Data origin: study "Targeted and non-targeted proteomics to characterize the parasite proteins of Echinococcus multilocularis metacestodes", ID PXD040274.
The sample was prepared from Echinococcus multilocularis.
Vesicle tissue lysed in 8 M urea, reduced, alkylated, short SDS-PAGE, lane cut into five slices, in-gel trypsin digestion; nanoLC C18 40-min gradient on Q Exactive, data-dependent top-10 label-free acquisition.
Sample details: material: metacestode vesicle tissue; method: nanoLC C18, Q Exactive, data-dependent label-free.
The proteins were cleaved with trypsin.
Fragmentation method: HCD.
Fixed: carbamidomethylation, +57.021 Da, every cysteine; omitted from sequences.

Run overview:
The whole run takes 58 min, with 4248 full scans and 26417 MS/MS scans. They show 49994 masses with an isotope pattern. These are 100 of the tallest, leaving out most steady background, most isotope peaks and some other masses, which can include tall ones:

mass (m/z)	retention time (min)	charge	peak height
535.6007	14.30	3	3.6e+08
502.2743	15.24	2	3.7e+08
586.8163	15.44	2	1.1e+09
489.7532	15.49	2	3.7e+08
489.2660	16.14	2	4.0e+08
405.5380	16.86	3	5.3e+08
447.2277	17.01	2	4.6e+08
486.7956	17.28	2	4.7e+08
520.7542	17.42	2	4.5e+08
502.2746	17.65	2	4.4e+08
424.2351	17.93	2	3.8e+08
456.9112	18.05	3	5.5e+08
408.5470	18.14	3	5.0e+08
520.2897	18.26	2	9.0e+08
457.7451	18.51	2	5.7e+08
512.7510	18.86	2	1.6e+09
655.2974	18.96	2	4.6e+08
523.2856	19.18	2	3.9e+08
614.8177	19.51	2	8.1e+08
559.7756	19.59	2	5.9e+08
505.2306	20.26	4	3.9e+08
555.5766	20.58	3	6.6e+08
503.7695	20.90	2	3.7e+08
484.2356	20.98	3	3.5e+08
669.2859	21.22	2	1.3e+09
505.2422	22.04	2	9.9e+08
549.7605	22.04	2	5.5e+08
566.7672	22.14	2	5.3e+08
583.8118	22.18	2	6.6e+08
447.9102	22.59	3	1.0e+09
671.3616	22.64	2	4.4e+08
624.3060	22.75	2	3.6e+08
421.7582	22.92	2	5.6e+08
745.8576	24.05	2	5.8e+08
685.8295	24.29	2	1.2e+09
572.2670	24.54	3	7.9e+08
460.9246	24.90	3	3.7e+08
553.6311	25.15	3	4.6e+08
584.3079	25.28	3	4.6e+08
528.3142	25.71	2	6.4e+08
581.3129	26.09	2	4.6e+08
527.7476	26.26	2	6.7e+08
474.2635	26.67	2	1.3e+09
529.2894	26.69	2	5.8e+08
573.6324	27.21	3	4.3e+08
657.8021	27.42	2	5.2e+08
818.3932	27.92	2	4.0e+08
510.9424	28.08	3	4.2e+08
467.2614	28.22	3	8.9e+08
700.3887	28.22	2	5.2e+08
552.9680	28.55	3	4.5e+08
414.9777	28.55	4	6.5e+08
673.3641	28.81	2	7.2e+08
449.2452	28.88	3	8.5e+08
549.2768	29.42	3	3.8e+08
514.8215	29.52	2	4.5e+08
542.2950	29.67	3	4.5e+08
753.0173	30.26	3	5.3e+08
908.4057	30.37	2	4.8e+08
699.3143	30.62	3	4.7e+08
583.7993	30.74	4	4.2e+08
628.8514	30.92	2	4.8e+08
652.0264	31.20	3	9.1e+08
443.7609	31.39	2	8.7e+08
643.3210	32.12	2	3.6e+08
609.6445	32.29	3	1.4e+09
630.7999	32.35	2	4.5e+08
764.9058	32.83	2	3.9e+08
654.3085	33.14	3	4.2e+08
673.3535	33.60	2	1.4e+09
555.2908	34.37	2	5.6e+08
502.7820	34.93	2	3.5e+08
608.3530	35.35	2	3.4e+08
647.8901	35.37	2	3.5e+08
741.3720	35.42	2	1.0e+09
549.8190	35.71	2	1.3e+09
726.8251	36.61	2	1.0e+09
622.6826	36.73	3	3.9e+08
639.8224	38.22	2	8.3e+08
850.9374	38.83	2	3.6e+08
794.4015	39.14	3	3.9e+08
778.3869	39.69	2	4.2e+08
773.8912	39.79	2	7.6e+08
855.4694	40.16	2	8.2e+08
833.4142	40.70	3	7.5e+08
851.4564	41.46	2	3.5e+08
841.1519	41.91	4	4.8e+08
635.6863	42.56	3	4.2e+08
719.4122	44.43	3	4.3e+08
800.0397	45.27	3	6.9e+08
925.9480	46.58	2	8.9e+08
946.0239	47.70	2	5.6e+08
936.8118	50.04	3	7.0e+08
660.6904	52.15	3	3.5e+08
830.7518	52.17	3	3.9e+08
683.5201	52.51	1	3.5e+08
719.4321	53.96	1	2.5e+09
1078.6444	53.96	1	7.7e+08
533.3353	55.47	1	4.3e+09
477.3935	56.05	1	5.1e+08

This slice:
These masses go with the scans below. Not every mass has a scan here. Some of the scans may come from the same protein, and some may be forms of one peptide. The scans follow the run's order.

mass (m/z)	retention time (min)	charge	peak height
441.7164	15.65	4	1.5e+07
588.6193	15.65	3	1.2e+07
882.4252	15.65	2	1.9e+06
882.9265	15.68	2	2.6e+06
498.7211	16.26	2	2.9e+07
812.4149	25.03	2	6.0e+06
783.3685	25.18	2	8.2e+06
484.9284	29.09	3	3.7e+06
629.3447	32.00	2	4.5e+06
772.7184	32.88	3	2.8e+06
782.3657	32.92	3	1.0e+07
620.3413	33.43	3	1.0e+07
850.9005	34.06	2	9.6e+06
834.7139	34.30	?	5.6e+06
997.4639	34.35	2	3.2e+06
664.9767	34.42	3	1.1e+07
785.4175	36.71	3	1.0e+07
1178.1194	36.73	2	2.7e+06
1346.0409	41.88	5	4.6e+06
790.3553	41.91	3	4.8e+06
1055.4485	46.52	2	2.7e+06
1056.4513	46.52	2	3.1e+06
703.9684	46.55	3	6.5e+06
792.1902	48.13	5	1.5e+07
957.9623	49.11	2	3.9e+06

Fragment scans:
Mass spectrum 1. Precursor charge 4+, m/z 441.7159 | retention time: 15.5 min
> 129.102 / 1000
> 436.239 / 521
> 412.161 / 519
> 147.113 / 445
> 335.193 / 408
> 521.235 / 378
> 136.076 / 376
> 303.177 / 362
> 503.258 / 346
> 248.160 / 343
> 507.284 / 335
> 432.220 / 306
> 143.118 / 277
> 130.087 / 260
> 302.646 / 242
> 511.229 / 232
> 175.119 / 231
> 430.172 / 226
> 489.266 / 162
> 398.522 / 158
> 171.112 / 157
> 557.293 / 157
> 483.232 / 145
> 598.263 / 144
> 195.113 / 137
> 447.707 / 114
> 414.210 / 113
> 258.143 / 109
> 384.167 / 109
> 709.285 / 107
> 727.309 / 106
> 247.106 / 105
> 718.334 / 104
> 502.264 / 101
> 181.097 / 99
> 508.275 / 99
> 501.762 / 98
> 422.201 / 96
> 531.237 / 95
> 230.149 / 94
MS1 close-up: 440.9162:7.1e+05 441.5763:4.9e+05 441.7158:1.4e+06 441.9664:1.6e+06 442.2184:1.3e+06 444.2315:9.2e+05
Fragment annotation: 147.113 y1, 248.160 y2, 335.193 y3, 436.239 y4, 430.172 b3, 129.102 y1-H2O, 130.087 y1-NH3, 230.149 y2-H2O, 489.266 y5-H2O, 501.762 y10-NH3^2+, 412.161 b3-H2O, 511.229 b4-H2O, 598.263 b5-H2O, 727.309 b6-H2O, 521.235 b9-H2O^2+, 258.143 internal EK, 136.076 Y immonium, 502.264 y10-NH3^2+ M+1
Possible identities:
1) EYHVSEKGEPTATSTK, fairly confident
Protein: Phosphatase 2a inhibitor i2pp2a (EmuJ_000465500, A0A068XZ08)

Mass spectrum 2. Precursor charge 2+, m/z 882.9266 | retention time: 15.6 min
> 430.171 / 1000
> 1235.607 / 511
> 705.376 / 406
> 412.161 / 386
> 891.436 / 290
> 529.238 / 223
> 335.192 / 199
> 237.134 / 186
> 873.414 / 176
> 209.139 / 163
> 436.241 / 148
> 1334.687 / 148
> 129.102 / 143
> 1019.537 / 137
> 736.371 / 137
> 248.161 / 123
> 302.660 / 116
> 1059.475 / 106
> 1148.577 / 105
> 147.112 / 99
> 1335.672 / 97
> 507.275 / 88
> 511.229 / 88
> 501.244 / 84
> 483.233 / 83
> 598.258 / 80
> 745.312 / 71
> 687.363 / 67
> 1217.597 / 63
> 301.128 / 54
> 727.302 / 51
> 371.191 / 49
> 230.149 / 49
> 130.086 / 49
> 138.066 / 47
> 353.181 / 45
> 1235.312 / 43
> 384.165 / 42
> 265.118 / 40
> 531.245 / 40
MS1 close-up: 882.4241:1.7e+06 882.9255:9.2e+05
Fragment annotation: 147.112 y1, 248.161 y2, 335.192 y3, 436.241 y4, 507.275 y5, 705.376 y7, 891.436 y9, 1019.537 y10, 1148.577 y11, 1235.607 y12, 1334.687 y13, 736.371 y14^2+, 430.171 b3, 529.238 b4, 745.312 b6, 873.414 b7, 1059.475 b9, 129.102 y1-H2O, 130.086 y1-NH3, 230.149 y2-H2O, 687.363 y7-H2O, 1217.597 y12-H2O, 412.161 b3-H2O, 511.229 b4-H2O, 598.258 b5-H2O, 727.302 b6-H2O, 265.118 a2, 501.244 a4, 209.139 internal HV-CO, 237.134 internal HV, 301.128 internal YH, 371.191 internal PTAT
Possible identities:
1) EYHVSEKGEPTATSTK picked at isotope +1, confident
Protein: Phosphatase 2a inhibitor i2pp2a (EmuJ_000465500, A0A068XZ08)

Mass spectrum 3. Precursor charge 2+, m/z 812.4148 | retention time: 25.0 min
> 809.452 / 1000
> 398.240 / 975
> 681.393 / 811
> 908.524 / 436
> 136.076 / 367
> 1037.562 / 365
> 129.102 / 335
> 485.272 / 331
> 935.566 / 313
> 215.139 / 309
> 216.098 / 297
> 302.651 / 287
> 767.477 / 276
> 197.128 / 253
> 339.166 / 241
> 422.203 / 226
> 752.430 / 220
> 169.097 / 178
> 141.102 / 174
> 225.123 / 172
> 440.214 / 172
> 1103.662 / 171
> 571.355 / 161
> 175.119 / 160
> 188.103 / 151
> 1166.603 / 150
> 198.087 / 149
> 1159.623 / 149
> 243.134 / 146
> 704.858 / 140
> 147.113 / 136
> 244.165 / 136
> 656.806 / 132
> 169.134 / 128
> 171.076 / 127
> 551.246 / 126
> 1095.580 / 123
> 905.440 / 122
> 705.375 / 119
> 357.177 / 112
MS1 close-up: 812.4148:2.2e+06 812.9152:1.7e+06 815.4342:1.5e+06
Fragment annotation: 147.113 y1, 244.165 y2, 398.240 y4, 485.272 y5, 681.393 y7, 752.430 y8, 809.452 y9, 908.524 y10, 1037.562 y11, 1166.603 y12, 243.134 b2, 357.177 b3, 129.102 y1-H2O, 225.123 b2-H2O, 339.166 b3-H2O, 440.214 b4-H2O, 215.139 a2, 141.102 internal AP-CO, 169.097 internal AP, 169.134 internal PV-CO, 188.103 internal NT-CO, 197.128 internal PV, 198.087 internal NT-H2O, 216.098 internal NT
Possible identities:
1) ELNTEEVGAPVSPGPK, confident
Protein: Dynactin subunit 1 (EmuJ_001179500, A0A068XU45)
Apparently also in the isolation window: ELNEGREDSTKAPAPAPVPVTVR, 3+, precursor 811.76. Ions: 175.119 y1, 571.355 y5, 767.477 y7, 935.566 y9, 1103.662 y11

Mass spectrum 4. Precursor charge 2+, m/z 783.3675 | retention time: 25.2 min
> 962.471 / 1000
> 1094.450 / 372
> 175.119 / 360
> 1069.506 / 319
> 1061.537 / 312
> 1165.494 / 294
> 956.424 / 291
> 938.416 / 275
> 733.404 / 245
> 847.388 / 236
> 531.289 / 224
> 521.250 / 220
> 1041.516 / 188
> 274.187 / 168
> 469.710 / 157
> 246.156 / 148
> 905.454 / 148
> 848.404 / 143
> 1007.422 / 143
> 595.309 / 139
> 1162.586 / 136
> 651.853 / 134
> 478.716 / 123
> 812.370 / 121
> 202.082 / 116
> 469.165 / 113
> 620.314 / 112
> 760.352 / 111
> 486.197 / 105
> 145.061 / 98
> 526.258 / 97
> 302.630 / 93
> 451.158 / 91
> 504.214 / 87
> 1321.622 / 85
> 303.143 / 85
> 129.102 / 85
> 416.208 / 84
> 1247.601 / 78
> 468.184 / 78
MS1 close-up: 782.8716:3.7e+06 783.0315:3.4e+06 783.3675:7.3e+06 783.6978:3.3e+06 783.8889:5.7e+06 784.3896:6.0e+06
Fragment annotation: 175.119 y1, 521.250 y4, 620.314 y5, 733.404 y6, 905.454 y8, 962.471 y9, 1061.537 y10, 1162.586 y11, 145.061 b2, 202.082 b3, 486.197 b6-H2O
Possible identities:
1) SGGSNTVGGDIVTMNR picked at isotope +1, leaning
2) SGGSN[Deamidated]TVGGDIVTMNR, doubtful
The extra dalton could be deamidation or an isotope peak.
Protein: Dynactin subunit 1 (EmuJ_001179500, A0A068XU45)

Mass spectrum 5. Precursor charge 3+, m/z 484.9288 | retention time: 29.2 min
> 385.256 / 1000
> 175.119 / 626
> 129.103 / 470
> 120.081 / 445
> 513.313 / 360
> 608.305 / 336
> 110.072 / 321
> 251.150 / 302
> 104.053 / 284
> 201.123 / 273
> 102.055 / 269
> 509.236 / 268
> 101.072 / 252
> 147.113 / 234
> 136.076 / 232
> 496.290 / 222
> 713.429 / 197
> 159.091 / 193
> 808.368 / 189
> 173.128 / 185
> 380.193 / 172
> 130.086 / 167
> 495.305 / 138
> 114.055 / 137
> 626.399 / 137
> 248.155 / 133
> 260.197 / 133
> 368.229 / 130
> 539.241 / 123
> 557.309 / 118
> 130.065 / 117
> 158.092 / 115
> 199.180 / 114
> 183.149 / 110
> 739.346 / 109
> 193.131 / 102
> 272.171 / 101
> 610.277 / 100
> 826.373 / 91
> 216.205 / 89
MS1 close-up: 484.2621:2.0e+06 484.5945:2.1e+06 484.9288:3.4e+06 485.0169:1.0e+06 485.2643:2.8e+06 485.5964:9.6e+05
Fragment annotation: 175.119 y1, 385.256 y3, 193.131 y3^2+, 513.313 y4, 626.399 y5, 713.429 y6, 251.150 b2, 380.193 b3, 509.236 b4, 608.305 b5, 739.346 b6, 826.373 b7, 158.092 y1-NH3, 368.229 y3-NH3, 495.305 y4-H2O, 496.290 y4-NH3, 808.368 b7-H2O, 173.128 internal SL-CO, 201.123 internal SL, 101.072 Q immonium, 102.055 E immonium, 104.053 M immonium, 110.072 H immonium
Possible identities:
1) LHEEVMSLQPLR picked at isotope +1, confident
Protein: Dynactin subunit 1 (EmuJ_001179500, A0A068XU45)

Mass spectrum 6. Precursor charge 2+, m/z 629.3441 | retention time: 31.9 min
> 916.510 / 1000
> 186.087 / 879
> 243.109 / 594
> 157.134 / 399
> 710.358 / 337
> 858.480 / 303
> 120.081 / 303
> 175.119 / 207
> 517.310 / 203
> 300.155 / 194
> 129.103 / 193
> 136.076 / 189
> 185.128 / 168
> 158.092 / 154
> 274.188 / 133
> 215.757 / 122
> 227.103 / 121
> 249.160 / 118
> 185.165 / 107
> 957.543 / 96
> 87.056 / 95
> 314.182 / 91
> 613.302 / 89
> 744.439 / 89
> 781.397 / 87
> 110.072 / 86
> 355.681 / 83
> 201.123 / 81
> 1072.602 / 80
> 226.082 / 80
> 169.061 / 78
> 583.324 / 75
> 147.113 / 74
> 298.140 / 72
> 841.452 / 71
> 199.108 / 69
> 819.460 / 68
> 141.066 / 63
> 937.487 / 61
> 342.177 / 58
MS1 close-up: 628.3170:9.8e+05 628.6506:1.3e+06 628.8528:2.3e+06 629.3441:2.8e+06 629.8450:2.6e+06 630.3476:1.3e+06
Fragment annotation: 175.119 y1, 819.460 y7, 916.510 y8, 1072.602 y10, 186.087 b2, 243.109 b3, 342.177 b4, 169.061 b2-NH3, 226.082 b3-NH3, 87.056 a1, 158.092 a2, 314.182 a4, 201.123 internal SL
Possible identities:
1) NAGVPSLTELTR, fairly confident
Protein: Dynactin subunit 1 (EmuJ_001179500, A0A068XU45)

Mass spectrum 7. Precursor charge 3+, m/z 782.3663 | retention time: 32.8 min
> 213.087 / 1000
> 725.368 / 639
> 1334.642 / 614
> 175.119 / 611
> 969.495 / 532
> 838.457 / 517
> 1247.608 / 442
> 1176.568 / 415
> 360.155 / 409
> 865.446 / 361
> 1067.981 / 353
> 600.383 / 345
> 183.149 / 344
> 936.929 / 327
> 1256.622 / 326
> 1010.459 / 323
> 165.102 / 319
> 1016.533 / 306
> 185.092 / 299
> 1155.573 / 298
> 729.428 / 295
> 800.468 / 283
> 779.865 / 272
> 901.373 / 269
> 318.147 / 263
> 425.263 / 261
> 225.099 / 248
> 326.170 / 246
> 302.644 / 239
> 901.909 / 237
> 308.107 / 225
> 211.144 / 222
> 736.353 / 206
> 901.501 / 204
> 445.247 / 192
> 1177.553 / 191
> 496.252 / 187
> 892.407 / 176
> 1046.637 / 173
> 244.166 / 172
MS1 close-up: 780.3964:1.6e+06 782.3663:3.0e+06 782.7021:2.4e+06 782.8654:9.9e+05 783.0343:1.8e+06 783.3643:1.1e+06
Fragment annotation: 175.119 y1, 600.383 y5, 729.428 y6, 800.468 y7, 901.501 y8, 1016.533 y9, 1176.568 y10, 1247.608 y11, 1334.642 y12, 736.353 y13^2+, 779.865 y14^2+, 936.929 y18^2+, 1010.459 y19^2+, 1067.981 y20^2+, 211.144 b2, 326.170 b3, 892.407 y17-H2O^2+, 183.149 a2, 185.092 internal PD-CO, 213.087 internal PD, 225.099 internal SH, 360.155 internal PDF
Possible identities:
1) LPDFAGADSHSACDTAEAQLIR, confident
Protein: Dynactin subunit 1 (EmuJ_001179500, A0A068XU45)
Apparently also in the isolation window: FCTWMLGQDHIR, 2+, precursor 782.36. Ions: 308.107 b2, 425.263 y3, 725.368 y6, 838.457 y7, 969.495 y8, 1155.573 y9, 1256.622 y10

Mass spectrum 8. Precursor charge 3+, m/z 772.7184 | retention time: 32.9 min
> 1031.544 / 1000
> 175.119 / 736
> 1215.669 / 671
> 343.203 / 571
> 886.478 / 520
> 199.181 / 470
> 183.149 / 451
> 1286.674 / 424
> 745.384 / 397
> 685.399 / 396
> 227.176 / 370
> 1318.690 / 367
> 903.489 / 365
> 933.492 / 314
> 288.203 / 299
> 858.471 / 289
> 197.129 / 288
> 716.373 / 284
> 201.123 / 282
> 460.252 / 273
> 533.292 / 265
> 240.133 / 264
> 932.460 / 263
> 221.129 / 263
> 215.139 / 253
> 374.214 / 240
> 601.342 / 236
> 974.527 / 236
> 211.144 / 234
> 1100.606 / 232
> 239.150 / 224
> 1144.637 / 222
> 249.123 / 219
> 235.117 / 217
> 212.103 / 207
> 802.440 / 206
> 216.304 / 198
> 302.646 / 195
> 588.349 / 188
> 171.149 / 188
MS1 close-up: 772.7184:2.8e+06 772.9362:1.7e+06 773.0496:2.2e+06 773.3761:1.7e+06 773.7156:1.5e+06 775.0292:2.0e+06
Fragment annotation: no ion series assigned
Possible identities: none found

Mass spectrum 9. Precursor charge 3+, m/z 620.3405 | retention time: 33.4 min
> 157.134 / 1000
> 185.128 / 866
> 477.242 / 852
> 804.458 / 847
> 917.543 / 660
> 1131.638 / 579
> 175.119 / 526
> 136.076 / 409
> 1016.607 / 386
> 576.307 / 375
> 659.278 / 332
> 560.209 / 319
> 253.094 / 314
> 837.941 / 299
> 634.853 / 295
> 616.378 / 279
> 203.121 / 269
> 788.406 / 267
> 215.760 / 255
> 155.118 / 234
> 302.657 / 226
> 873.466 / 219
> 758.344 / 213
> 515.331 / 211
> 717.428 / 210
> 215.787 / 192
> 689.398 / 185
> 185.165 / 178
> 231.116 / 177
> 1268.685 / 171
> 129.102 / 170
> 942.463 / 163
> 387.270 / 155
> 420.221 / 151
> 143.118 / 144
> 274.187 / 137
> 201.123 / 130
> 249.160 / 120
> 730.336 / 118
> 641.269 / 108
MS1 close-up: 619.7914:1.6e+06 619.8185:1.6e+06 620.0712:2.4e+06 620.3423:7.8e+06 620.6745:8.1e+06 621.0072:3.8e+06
Fragment annotation: 175.119 y1, 274.187 y2, 387.270 y3, 515.331 y4, 616.378 y5, 717.428 y6, 804.458 y7, 917.543 y8, 1016.607 y9, 1131.638 y10, 1268.685 y11, 634.853 y11^2+, 788.406 y14^2+, 837.941 y15^2+, 873.466 y16^2+, 185.128 b2, 942.463 b9, 157.134 a2, 201.123 internal LS, 253.094 internal HD, 136.076 Y immonium
Possible identities:
1) LAVSGYHDVLSTTQLVR, confident
Protein: Dynactin subunit 1 (EmuJ_001179500, A0A068XU45)
Apparently also in the isolation window: VMEDSGLKKEDIDDIVLVGGSTR, 4+, precursor 619.82. Ions: 231.116 b2, 420.221 y4, 477.242 y5, 576.307 y6, 689.398 y7

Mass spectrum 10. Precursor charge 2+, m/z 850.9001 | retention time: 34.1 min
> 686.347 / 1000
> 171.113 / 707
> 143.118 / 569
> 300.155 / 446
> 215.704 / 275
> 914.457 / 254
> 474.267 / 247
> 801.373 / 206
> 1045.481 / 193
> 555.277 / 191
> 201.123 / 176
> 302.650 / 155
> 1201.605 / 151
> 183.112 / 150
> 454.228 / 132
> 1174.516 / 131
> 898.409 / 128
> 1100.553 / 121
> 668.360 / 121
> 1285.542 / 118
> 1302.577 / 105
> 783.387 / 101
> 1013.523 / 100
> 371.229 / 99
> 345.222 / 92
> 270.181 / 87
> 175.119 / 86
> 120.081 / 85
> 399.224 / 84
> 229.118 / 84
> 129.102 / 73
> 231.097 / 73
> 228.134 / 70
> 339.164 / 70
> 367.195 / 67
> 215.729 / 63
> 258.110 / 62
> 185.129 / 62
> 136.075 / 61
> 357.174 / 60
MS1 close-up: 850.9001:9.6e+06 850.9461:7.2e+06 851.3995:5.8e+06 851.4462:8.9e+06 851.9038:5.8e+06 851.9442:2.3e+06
Fragment annotation: 367.195 y3, 454.228 y4, 555.277 y5, 668.360 y6, 783.387 y7, 898.409 y8, 1045.481 y9, 1174.516 y10, 1302.577 y11, 171.113 b2, 300.155 b3, 399.224 b4, 129.102 y1-H2O, 1285.542 y11-NH3, 143.118 a2, 371.229 a4, 201.123 internal VE-CO, 228.134 internal VQ, 229.118 internal VE, 258.110 internal QE, 339.164 internal EVQ-H2O, 357.174 internal EVQ, 120.081 F immonium, 136.075 Y immonium
Possible identities:
1) AVEVQEFDDITSGYK, fairly confident
Protein: Phosphatase 2a inhibitor i2pp2a (EmuJ_000465500, A0A068XZ08)

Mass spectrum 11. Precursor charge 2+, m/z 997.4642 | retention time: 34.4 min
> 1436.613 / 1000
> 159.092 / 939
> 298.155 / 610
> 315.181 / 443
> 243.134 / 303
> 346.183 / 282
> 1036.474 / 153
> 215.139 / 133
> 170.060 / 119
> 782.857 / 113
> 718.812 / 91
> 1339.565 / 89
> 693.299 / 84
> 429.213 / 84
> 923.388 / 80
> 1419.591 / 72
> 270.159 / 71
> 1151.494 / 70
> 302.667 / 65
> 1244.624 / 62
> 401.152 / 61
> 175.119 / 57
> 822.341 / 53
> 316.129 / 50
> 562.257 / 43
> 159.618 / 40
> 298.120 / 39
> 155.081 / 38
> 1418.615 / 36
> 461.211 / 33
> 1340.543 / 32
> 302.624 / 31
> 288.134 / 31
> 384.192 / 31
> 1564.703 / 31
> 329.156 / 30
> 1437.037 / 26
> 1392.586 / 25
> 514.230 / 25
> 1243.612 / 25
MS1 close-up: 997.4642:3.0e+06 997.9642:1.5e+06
Fragment annotation: 175.119 y1, 346.183 y3, 461.211 y4, 562.257 y5, 693.299 y6, 822.341 y7, 923.388 y8, 1036.474 y9, 1151.494 y10, 1339.565 y12, 1436.613 y13, 718.812 y13^2+, 1564.703 y14, 782.857 y14^2+, 243.134 b2, 429.213 b3, 329.156 y3-NH3, 1418.615 y13-H2O, 1419.591 y13-NH3, 215.139 a2, 155.081 internal PG, 288.134 internal EW-CO, 298.120 internal EW-H2O, 315.181 internal WK, 316.129 internal EW, 401.152 internal PGMD, 514.230 internal PGMDL, 159.092 W immonium
Possible identities:
1) IEWKPGMDLTEMTDNGR picked at isotope +1, confident
Protein: Phosphatase 2a inhibitor i2pp2a (EmuJ_000465500, A0A068XZ08)

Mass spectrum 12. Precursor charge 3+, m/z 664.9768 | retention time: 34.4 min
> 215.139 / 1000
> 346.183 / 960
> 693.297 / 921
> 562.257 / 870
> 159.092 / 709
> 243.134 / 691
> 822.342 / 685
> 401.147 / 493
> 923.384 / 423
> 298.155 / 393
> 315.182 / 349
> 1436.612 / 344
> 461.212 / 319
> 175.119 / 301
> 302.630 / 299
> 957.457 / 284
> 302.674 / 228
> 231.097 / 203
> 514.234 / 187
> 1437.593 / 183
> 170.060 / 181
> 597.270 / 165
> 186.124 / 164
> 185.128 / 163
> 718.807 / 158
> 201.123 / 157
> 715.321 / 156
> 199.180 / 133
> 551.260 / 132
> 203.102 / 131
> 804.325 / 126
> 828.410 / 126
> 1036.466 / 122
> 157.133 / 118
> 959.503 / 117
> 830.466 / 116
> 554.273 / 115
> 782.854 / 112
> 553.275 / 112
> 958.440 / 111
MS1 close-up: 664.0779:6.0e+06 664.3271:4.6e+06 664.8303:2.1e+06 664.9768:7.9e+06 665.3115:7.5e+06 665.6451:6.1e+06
Fragment annotation: 175.119 y1, 346.183 y3, 461.212 y4, 562.257 y5, 693.297 y6, 822.342 y7, 923.384 y8, 1036.466 y9, 1436.612 y13, 718.807 y13^2+, 782.854 y14^2+, 243.134 b2, 957.457 b8, 804.325 y7-H2O, 215.139 a2, 203.102 internal TE-CO, 231.097 internal TE, 315.182 internal WK, 401.147 internal PGMD, 514.234 internal PGMDL, 159.092 W immonium
Possible identities:
1) IEWKPGMDLTEMTDNGR, confident
Protein: Phosphatase 2a inhibitor i2pp2a (EmuJ_000465500, A0A068XZ08)

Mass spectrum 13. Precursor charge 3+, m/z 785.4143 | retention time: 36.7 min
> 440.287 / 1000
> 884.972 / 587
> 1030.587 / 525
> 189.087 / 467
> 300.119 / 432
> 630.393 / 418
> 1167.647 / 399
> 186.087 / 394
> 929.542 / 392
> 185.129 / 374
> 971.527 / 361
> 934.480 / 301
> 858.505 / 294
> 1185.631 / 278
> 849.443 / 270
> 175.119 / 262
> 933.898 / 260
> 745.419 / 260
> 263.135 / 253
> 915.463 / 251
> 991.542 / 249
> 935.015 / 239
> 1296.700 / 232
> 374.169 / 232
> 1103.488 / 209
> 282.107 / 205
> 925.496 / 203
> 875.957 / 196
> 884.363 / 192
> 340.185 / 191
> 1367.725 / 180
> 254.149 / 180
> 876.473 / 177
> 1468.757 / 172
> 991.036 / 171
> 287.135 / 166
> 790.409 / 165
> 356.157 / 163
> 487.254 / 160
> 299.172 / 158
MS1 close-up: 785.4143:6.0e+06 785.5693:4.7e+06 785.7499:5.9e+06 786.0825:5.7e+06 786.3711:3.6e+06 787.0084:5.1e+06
Fragment annotation: 175.119 y1, 630.393 y6, 745.419 y7, 858.505 y8, 929.542 y9, 1030.587 y10, 1167.647 y11, 1296.700 y12, 1367.725 y13, 849.443 y16^2+, 991.036 y19^2+, 189.087 b2, 374.169 b4, 487.254 b5, 790.409 y15-NH3^2+, 875.957 y17-H2O^2+, 925.496 y18-H2O^2+, 356.157 b4-H2O, 185.129 internal AL, 186.087 internal GQ, 287.135 internal TGQ, 299.172 internal GQL, 991.542 y19^2+ M+1
Possible identities:
1) STGQLVATQTAEHTALDAATLVR, confident
Protein: Dynactin subunit 1 (EmuJ_001179500, A0A068XU45)

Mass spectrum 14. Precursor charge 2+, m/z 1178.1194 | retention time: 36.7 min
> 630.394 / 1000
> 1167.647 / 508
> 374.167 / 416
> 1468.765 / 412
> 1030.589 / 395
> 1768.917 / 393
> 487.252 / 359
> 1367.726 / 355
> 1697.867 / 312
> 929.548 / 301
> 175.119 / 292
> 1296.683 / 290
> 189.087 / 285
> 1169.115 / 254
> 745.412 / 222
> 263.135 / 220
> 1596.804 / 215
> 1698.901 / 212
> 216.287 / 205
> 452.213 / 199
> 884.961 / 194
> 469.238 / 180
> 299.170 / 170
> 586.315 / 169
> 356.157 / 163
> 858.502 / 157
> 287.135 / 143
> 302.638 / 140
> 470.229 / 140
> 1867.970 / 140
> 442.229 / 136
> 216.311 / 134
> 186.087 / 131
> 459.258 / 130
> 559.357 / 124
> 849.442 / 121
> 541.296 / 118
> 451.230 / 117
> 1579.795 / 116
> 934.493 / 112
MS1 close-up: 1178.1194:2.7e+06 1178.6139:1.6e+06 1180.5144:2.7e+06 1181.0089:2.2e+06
Fragment annotation: 175.119 y1, 559.357 y5, 630.394 y6, 745.412 y7, 858.502 y8, 929.548 y9, 1030.589 y10, 1167.647 y11, 1296.683 y12, 1367.726 y13, 1468.765 y14, 1697.867 y16, 849.442 y16^2+, 1768.917 y17, 884.961 y17^2+, 1867.970 y18, 934.493 y18^2+, 189.087 b2, 374.167 b4, 487.252 b5, 586.315 b6, 1579.795 y15-NH3, 356.157 b4-H2O, 469.238 b5-H2O, 470.229 b5-NH3, 459.258 a5, 1169.115 prec-NH3^2+, 186.087 internal GQ, 287.135 internal TGQ, 299.170 internal GQL
Possible identities:
1) STGQLVATQTAEHTALDAATLVR picked at isotope +1, confident
Protein: Dynactin subunit 1 (EmuJ_001179500, A0A068XU45)

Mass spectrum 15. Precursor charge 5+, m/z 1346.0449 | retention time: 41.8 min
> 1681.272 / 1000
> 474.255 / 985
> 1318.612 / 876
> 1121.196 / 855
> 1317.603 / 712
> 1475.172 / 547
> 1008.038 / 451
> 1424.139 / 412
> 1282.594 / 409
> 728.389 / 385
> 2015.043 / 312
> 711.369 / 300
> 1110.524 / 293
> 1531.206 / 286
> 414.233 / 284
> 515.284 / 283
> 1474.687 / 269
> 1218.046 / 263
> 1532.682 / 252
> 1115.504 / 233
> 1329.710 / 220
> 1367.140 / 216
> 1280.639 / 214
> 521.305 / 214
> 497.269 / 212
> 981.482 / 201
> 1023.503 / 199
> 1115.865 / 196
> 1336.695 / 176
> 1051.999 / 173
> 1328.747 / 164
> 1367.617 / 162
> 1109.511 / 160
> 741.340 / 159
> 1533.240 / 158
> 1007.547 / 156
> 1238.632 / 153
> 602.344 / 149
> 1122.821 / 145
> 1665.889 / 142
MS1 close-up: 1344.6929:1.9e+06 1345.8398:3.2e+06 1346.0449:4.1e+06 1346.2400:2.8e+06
Fragment annotation: no ion series assigned
Possible identities: unknown

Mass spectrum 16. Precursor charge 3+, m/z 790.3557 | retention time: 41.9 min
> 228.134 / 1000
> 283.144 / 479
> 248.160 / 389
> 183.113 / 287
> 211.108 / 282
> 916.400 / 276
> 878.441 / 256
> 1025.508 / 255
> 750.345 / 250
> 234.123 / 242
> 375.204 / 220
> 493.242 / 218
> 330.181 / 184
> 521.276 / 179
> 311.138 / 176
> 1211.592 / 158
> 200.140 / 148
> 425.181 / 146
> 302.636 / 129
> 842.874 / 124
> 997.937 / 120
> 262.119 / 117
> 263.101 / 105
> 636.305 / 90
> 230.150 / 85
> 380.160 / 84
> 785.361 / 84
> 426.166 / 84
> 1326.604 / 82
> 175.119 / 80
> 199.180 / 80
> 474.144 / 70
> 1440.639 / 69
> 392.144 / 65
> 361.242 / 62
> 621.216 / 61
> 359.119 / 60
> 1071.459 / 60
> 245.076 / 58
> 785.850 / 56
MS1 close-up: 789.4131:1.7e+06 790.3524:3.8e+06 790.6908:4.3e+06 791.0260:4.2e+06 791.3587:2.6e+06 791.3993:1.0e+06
Fragment annotation: 248.160 y2, 361.242 y3, 521.276 y4, 636.305 y5, 750.345 y6, 878.441 y7, 1025.508 y8, 1211.592 y9, 1326.604 y10, 1440.639 y11, 785.361 y12^2+, 842.874 y13^2+, 916.400 y14^2+, 997.937 y15^2+, 1071.459 y16^2+, 228.134 b2, 375.204 b3, 230.150 y2-H2O, 211.108 b2-NH3, 200.140 a2, 234.123 internal NF-CO, 245.076 internal DE, 262.119 internal NF, 263.101 internal FD, 283.144 internal FY-CO, 311.138 internal FY, 359.119 internal DEN, 392.144 internal FDE, 425.181 internal NFY, 426.166 internal YFD, 474.144 internal DEND
Possible identities:
1) INFYFDENDWFKNDCITK, confident
Protein: Phosphatase 2a inhibitor i2pp2a (EmuJ_000465500, A0A068XZ08)

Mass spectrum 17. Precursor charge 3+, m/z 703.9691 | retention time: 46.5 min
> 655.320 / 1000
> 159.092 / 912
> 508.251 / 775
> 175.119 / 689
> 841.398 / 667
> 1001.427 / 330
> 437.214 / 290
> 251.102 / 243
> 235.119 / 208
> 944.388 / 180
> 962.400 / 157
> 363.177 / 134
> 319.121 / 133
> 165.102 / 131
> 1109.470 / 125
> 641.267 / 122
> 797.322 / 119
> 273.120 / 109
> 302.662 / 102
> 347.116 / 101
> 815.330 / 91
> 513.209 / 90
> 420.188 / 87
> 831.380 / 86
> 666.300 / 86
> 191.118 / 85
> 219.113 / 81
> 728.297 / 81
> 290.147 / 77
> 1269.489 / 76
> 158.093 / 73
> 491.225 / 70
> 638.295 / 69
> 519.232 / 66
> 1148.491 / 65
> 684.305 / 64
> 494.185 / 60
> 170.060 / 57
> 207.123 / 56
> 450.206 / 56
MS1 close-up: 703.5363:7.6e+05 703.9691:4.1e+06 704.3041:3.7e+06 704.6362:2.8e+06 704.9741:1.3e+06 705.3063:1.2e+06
Fragment annotation: 175.119 y1, 290.147 y2, 437.214 y3, 219.113 y3^2+, 508.251 y4, 655.320 y5, 841.398 y6, 1001.427 y7, 1148.491 y8, 513.209 b4, 641.267 b5, 728.297 b6, 815.330 b7, 962.400 b8, 1109.470 b9, 1269.489 b10, 158.093 y1-NH3, 273.120 y2-NH3, 420.188 y3-NH3, 491.225 y4-NH3, 638.295 y5-NH3, 797.322 b7-H2O, 944.388 b8-H2O, 251.102 a2, 207.123 internal PH-CO, 235.119 internal PH, 319.121 internal CW-CO, 347.116 internal CW, 363.177 internal PHQ, 450.206 internal PHQS, 494.185 internal FCW, 684.305 internal PHQSSF, 159.092 W immonium
Possible identities:
1) DYPHQSSFFCWFAFDR, confident
Protein: Phosphatase 2a inhibitor i2pp2a (EmuJ_000465500, A0A068XZ08)

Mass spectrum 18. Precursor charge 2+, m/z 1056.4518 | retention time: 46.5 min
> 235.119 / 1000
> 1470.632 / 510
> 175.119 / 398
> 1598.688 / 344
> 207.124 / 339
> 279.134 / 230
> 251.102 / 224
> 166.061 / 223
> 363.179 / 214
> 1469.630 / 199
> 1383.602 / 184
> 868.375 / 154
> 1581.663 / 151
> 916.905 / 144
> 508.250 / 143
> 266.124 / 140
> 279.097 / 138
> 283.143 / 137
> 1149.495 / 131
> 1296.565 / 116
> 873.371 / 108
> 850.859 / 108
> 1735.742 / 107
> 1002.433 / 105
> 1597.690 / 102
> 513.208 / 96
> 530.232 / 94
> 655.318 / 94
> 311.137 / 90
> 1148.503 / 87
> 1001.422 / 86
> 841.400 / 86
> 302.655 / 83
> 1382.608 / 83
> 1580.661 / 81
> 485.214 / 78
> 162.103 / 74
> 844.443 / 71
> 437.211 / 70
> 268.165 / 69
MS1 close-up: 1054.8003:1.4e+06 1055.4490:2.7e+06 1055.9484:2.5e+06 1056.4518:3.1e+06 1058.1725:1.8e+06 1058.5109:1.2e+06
Fragment annotation: 175.119 y1, 437.211 y3, 508.250 y4, 655.318 y5, 841.400 y6, 1001.422 y7, 1148.503 y8, 1382.608 y10, 1469.630 y11, 1597.690 y12, 279.097 b2, 513.208 b4, 1580.661 y12-NH3, 251.102 a2, 485.214 a4, 363.179 internal PHQ, 1002.433 y7 M+1, 1383.602 y10 M+1, 1470.632 y11 M+1, 1581.663 y12-NH3 M+1, 1598.688 y12 M+1
Possible identities:
1) DYPHQSSFFCWFAFDR picked at isotope +2, leaning
2) DYPHQ[Deamidated]SSFFCWFAFDR picked at isotope +1, doubtful
The extra dalton could be deamidation or an isotope peak.
Protein: Phosphatase 2a inhibitor i2pp2a (EmuJ_000465500, A0A068XZ08)

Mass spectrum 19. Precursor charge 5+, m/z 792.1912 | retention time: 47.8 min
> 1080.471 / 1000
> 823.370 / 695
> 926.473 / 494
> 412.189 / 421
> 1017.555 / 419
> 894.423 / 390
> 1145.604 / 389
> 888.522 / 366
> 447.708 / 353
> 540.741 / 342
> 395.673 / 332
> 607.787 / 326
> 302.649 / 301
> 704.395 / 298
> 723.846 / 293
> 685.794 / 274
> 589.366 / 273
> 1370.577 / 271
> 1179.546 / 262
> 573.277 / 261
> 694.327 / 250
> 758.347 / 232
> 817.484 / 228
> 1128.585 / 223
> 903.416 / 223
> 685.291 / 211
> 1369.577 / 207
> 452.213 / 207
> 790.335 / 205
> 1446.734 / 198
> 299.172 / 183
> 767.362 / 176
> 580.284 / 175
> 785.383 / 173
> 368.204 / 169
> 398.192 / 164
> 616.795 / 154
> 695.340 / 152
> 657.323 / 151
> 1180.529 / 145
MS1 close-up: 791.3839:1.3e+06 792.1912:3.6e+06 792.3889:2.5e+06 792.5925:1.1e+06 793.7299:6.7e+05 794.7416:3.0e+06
Fragment annotation: 589.366 y5, 704.395 y6, 817.484 y7, 888.522 y8, 1017.555 y9, 1145.604 y10, 1446.734 y13, 926.473 y25^3+, 368.204 b3, 580.284 b5, 694.327 b6, 823.370 b7, 412.189 b7^2+, 894.423 b8, 447.708 b8^2+, 1080.471 b10, 540.741 b10^2+, 1179.546 b11, 1128.585 y10-NH3
Possible identities:
1) NPRPDNEAADVPPEVDHDILESVDSVQEAIDSLNKK picked at isotope +1, fairly confident
Protein: Phosphatase 2a inhibitor i2pp2a (EmuJ_000465500, A0A068XZ08)

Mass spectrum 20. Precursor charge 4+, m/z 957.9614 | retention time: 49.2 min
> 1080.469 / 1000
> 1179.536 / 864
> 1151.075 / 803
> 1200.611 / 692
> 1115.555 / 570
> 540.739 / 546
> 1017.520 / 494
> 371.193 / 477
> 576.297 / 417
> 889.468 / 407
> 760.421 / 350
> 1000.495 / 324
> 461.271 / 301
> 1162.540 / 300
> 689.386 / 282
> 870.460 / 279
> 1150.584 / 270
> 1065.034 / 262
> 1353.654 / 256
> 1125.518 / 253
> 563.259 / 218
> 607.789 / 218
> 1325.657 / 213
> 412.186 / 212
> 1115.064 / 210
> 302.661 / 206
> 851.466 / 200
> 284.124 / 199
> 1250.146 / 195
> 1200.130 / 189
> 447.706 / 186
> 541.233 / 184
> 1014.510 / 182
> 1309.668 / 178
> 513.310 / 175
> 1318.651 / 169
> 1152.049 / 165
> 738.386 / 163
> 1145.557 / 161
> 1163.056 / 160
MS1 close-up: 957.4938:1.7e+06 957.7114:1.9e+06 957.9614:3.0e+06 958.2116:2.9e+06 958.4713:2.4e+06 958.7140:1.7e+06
Fragment annotation: 461.271 y4, 576.297 y5, 689.386 y6, 760.421 y7, 889.468 y8, 1017.520 y9, 1318.651 y12, 412.186 b7^2+, 447.706 b8^2+, 1080.469 b10, 540.739 b10^2+, 1179.536 b11, 1162.540 b21^2+, 1000.495 y9-NH3, 563.259 b5-NH3
Possible identities:
1) NPRPDNEAADVPPEVDHDILESVDSVQEAIDSLNK picked at isotope +1, fairly confident
Protein: Phosphatase 2a inhibitor i2pp2a (EmuJ_000465500, A0A068XZ08)

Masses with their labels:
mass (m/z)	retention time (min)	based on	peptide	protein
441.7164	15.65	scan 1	EYHVSEKGEPTATSTK	Phosphatase 2a inhibitor i2pp2a (A0A068XZ08)
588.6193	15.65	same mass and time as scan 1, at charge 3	EYHVSEKGEPTATSTK	Phosphatase 2a inhibitor i2pp2a (A0A068XZ08)
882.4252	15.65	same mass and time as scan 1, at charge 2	EYHVSEKGEPTATSTK	Phosphatase 2a inhibitor i2pp2a (A0A068XZ08)
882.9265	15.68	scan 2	EYHVSEKGEPTATSTK picked at isotope +1	Phosphatase 2a inhibitor i2pp2a (A0A068XZ08)
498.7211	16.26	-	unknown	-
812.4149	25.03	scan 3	ELNTEEVGAPVSPGPK	Dynactin subunit 1 (A0A068XU45)
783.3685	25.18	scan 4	SGGSNTVGGDIVTMNR picked at isotope +1 (uncertain)	Dynactin subunit 1 (A0A068XU45)
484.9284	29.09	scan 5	LHEEVMSLQPLR picked at isotope +1	Dynactin subunit 1 (A0A068XU45)
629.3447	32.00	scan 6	NAGVPSLTELTR	Dynactin subunit 1 (A0A068XU45)
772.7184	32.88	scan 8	unknown	-
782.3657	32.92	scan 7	LPDFAGADSHSACDTAEAQLIR	Dynactin subunit 1 (A0A068XU45)
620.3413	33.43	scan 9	LAVSGYHDVLSTTQLVR	Dynactin subunit 1 (A0A068XU45)
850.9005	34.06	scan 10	AVEVQEFDDITSGYK	Phosphatase 2a inhibitor i2pp2a (A0A068XZ08)
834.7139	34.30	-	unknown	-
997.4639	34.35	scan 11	IEWKPGMDLTEMTDNGR picked at isotope +1	Phosphatase 2a inhibitor i2pp2a (A0A068XZ08)
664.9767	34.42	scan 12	IEWKPGMDLTEMTDNGR	Phosphatase 2a inhibitor i2pp2a (A0A068XZ08)
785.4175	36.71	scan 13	STGQLVATQTAEHTALDAATLVR	Dynactin subunit 1 (A0A068XU45)
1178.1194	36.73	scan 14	STGQLVATQTAEHTALDAATLVR picked at isotope +1	Dynactin subunit 1 (A0A068XU45)
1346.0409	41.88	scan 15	unknown	-
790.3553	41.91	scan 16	INFYFDENDWFKNDCITK	Phosphatase 2a inhibitor i2pp2a (A0A068XZ08)
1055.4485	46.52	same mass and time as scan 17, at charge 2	DYPHQSSFFCWFAFDR	Phosphatase 2a inhibitor i2pp2a (A0A068XZ08)
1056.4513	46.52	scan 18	DYPHQSSFFCWFAFDR picked at isotope +2 (uncertain)	Phosphatase 2a inhibitor i2pp2a (A0A068XZ08)
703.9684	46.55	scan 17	DYPHQSSFFCWFAFDR	Phosphatase 2a inhibitor i2pp2a (A0A068XZ08)
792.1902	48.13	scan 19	NPRPDNEAADVPPEVDHDILESVDSVQEAIDSLNKK picked at isotope +1	Phosphatase 2a inhibitor i2pp2a (A0A068XZ08)
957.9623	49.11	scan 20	NPRPDNEAADVPPEVDHDILESVDSVQEAIDSLNK picked at isotope +1	Phosphatase 2a inhibitor i2pp2a (A0A068XZ08)

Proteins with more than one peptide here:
- Scans 1, 2, 10, 11, 12, 16, 17, 18, 19 and 20: 7 peptides of Phosphatase 2a inhibitor i2pp2a (EmuJ_000465500, A0A068XZ08). These scans cover residues 46-81, 142-207 and 213-228 of its 300 residues.
- Scans 3, 4, 5, 6, 7, 9, 13 and 14: 7 peptides of Dynactin subunit 1 (EmuJ_001179500, A0A068XU45). These scans cover residues 938-960, 1160-1175, 1216-1227, 1250-1261, 1265-1303 and 1371-1386 of its 1407 residues.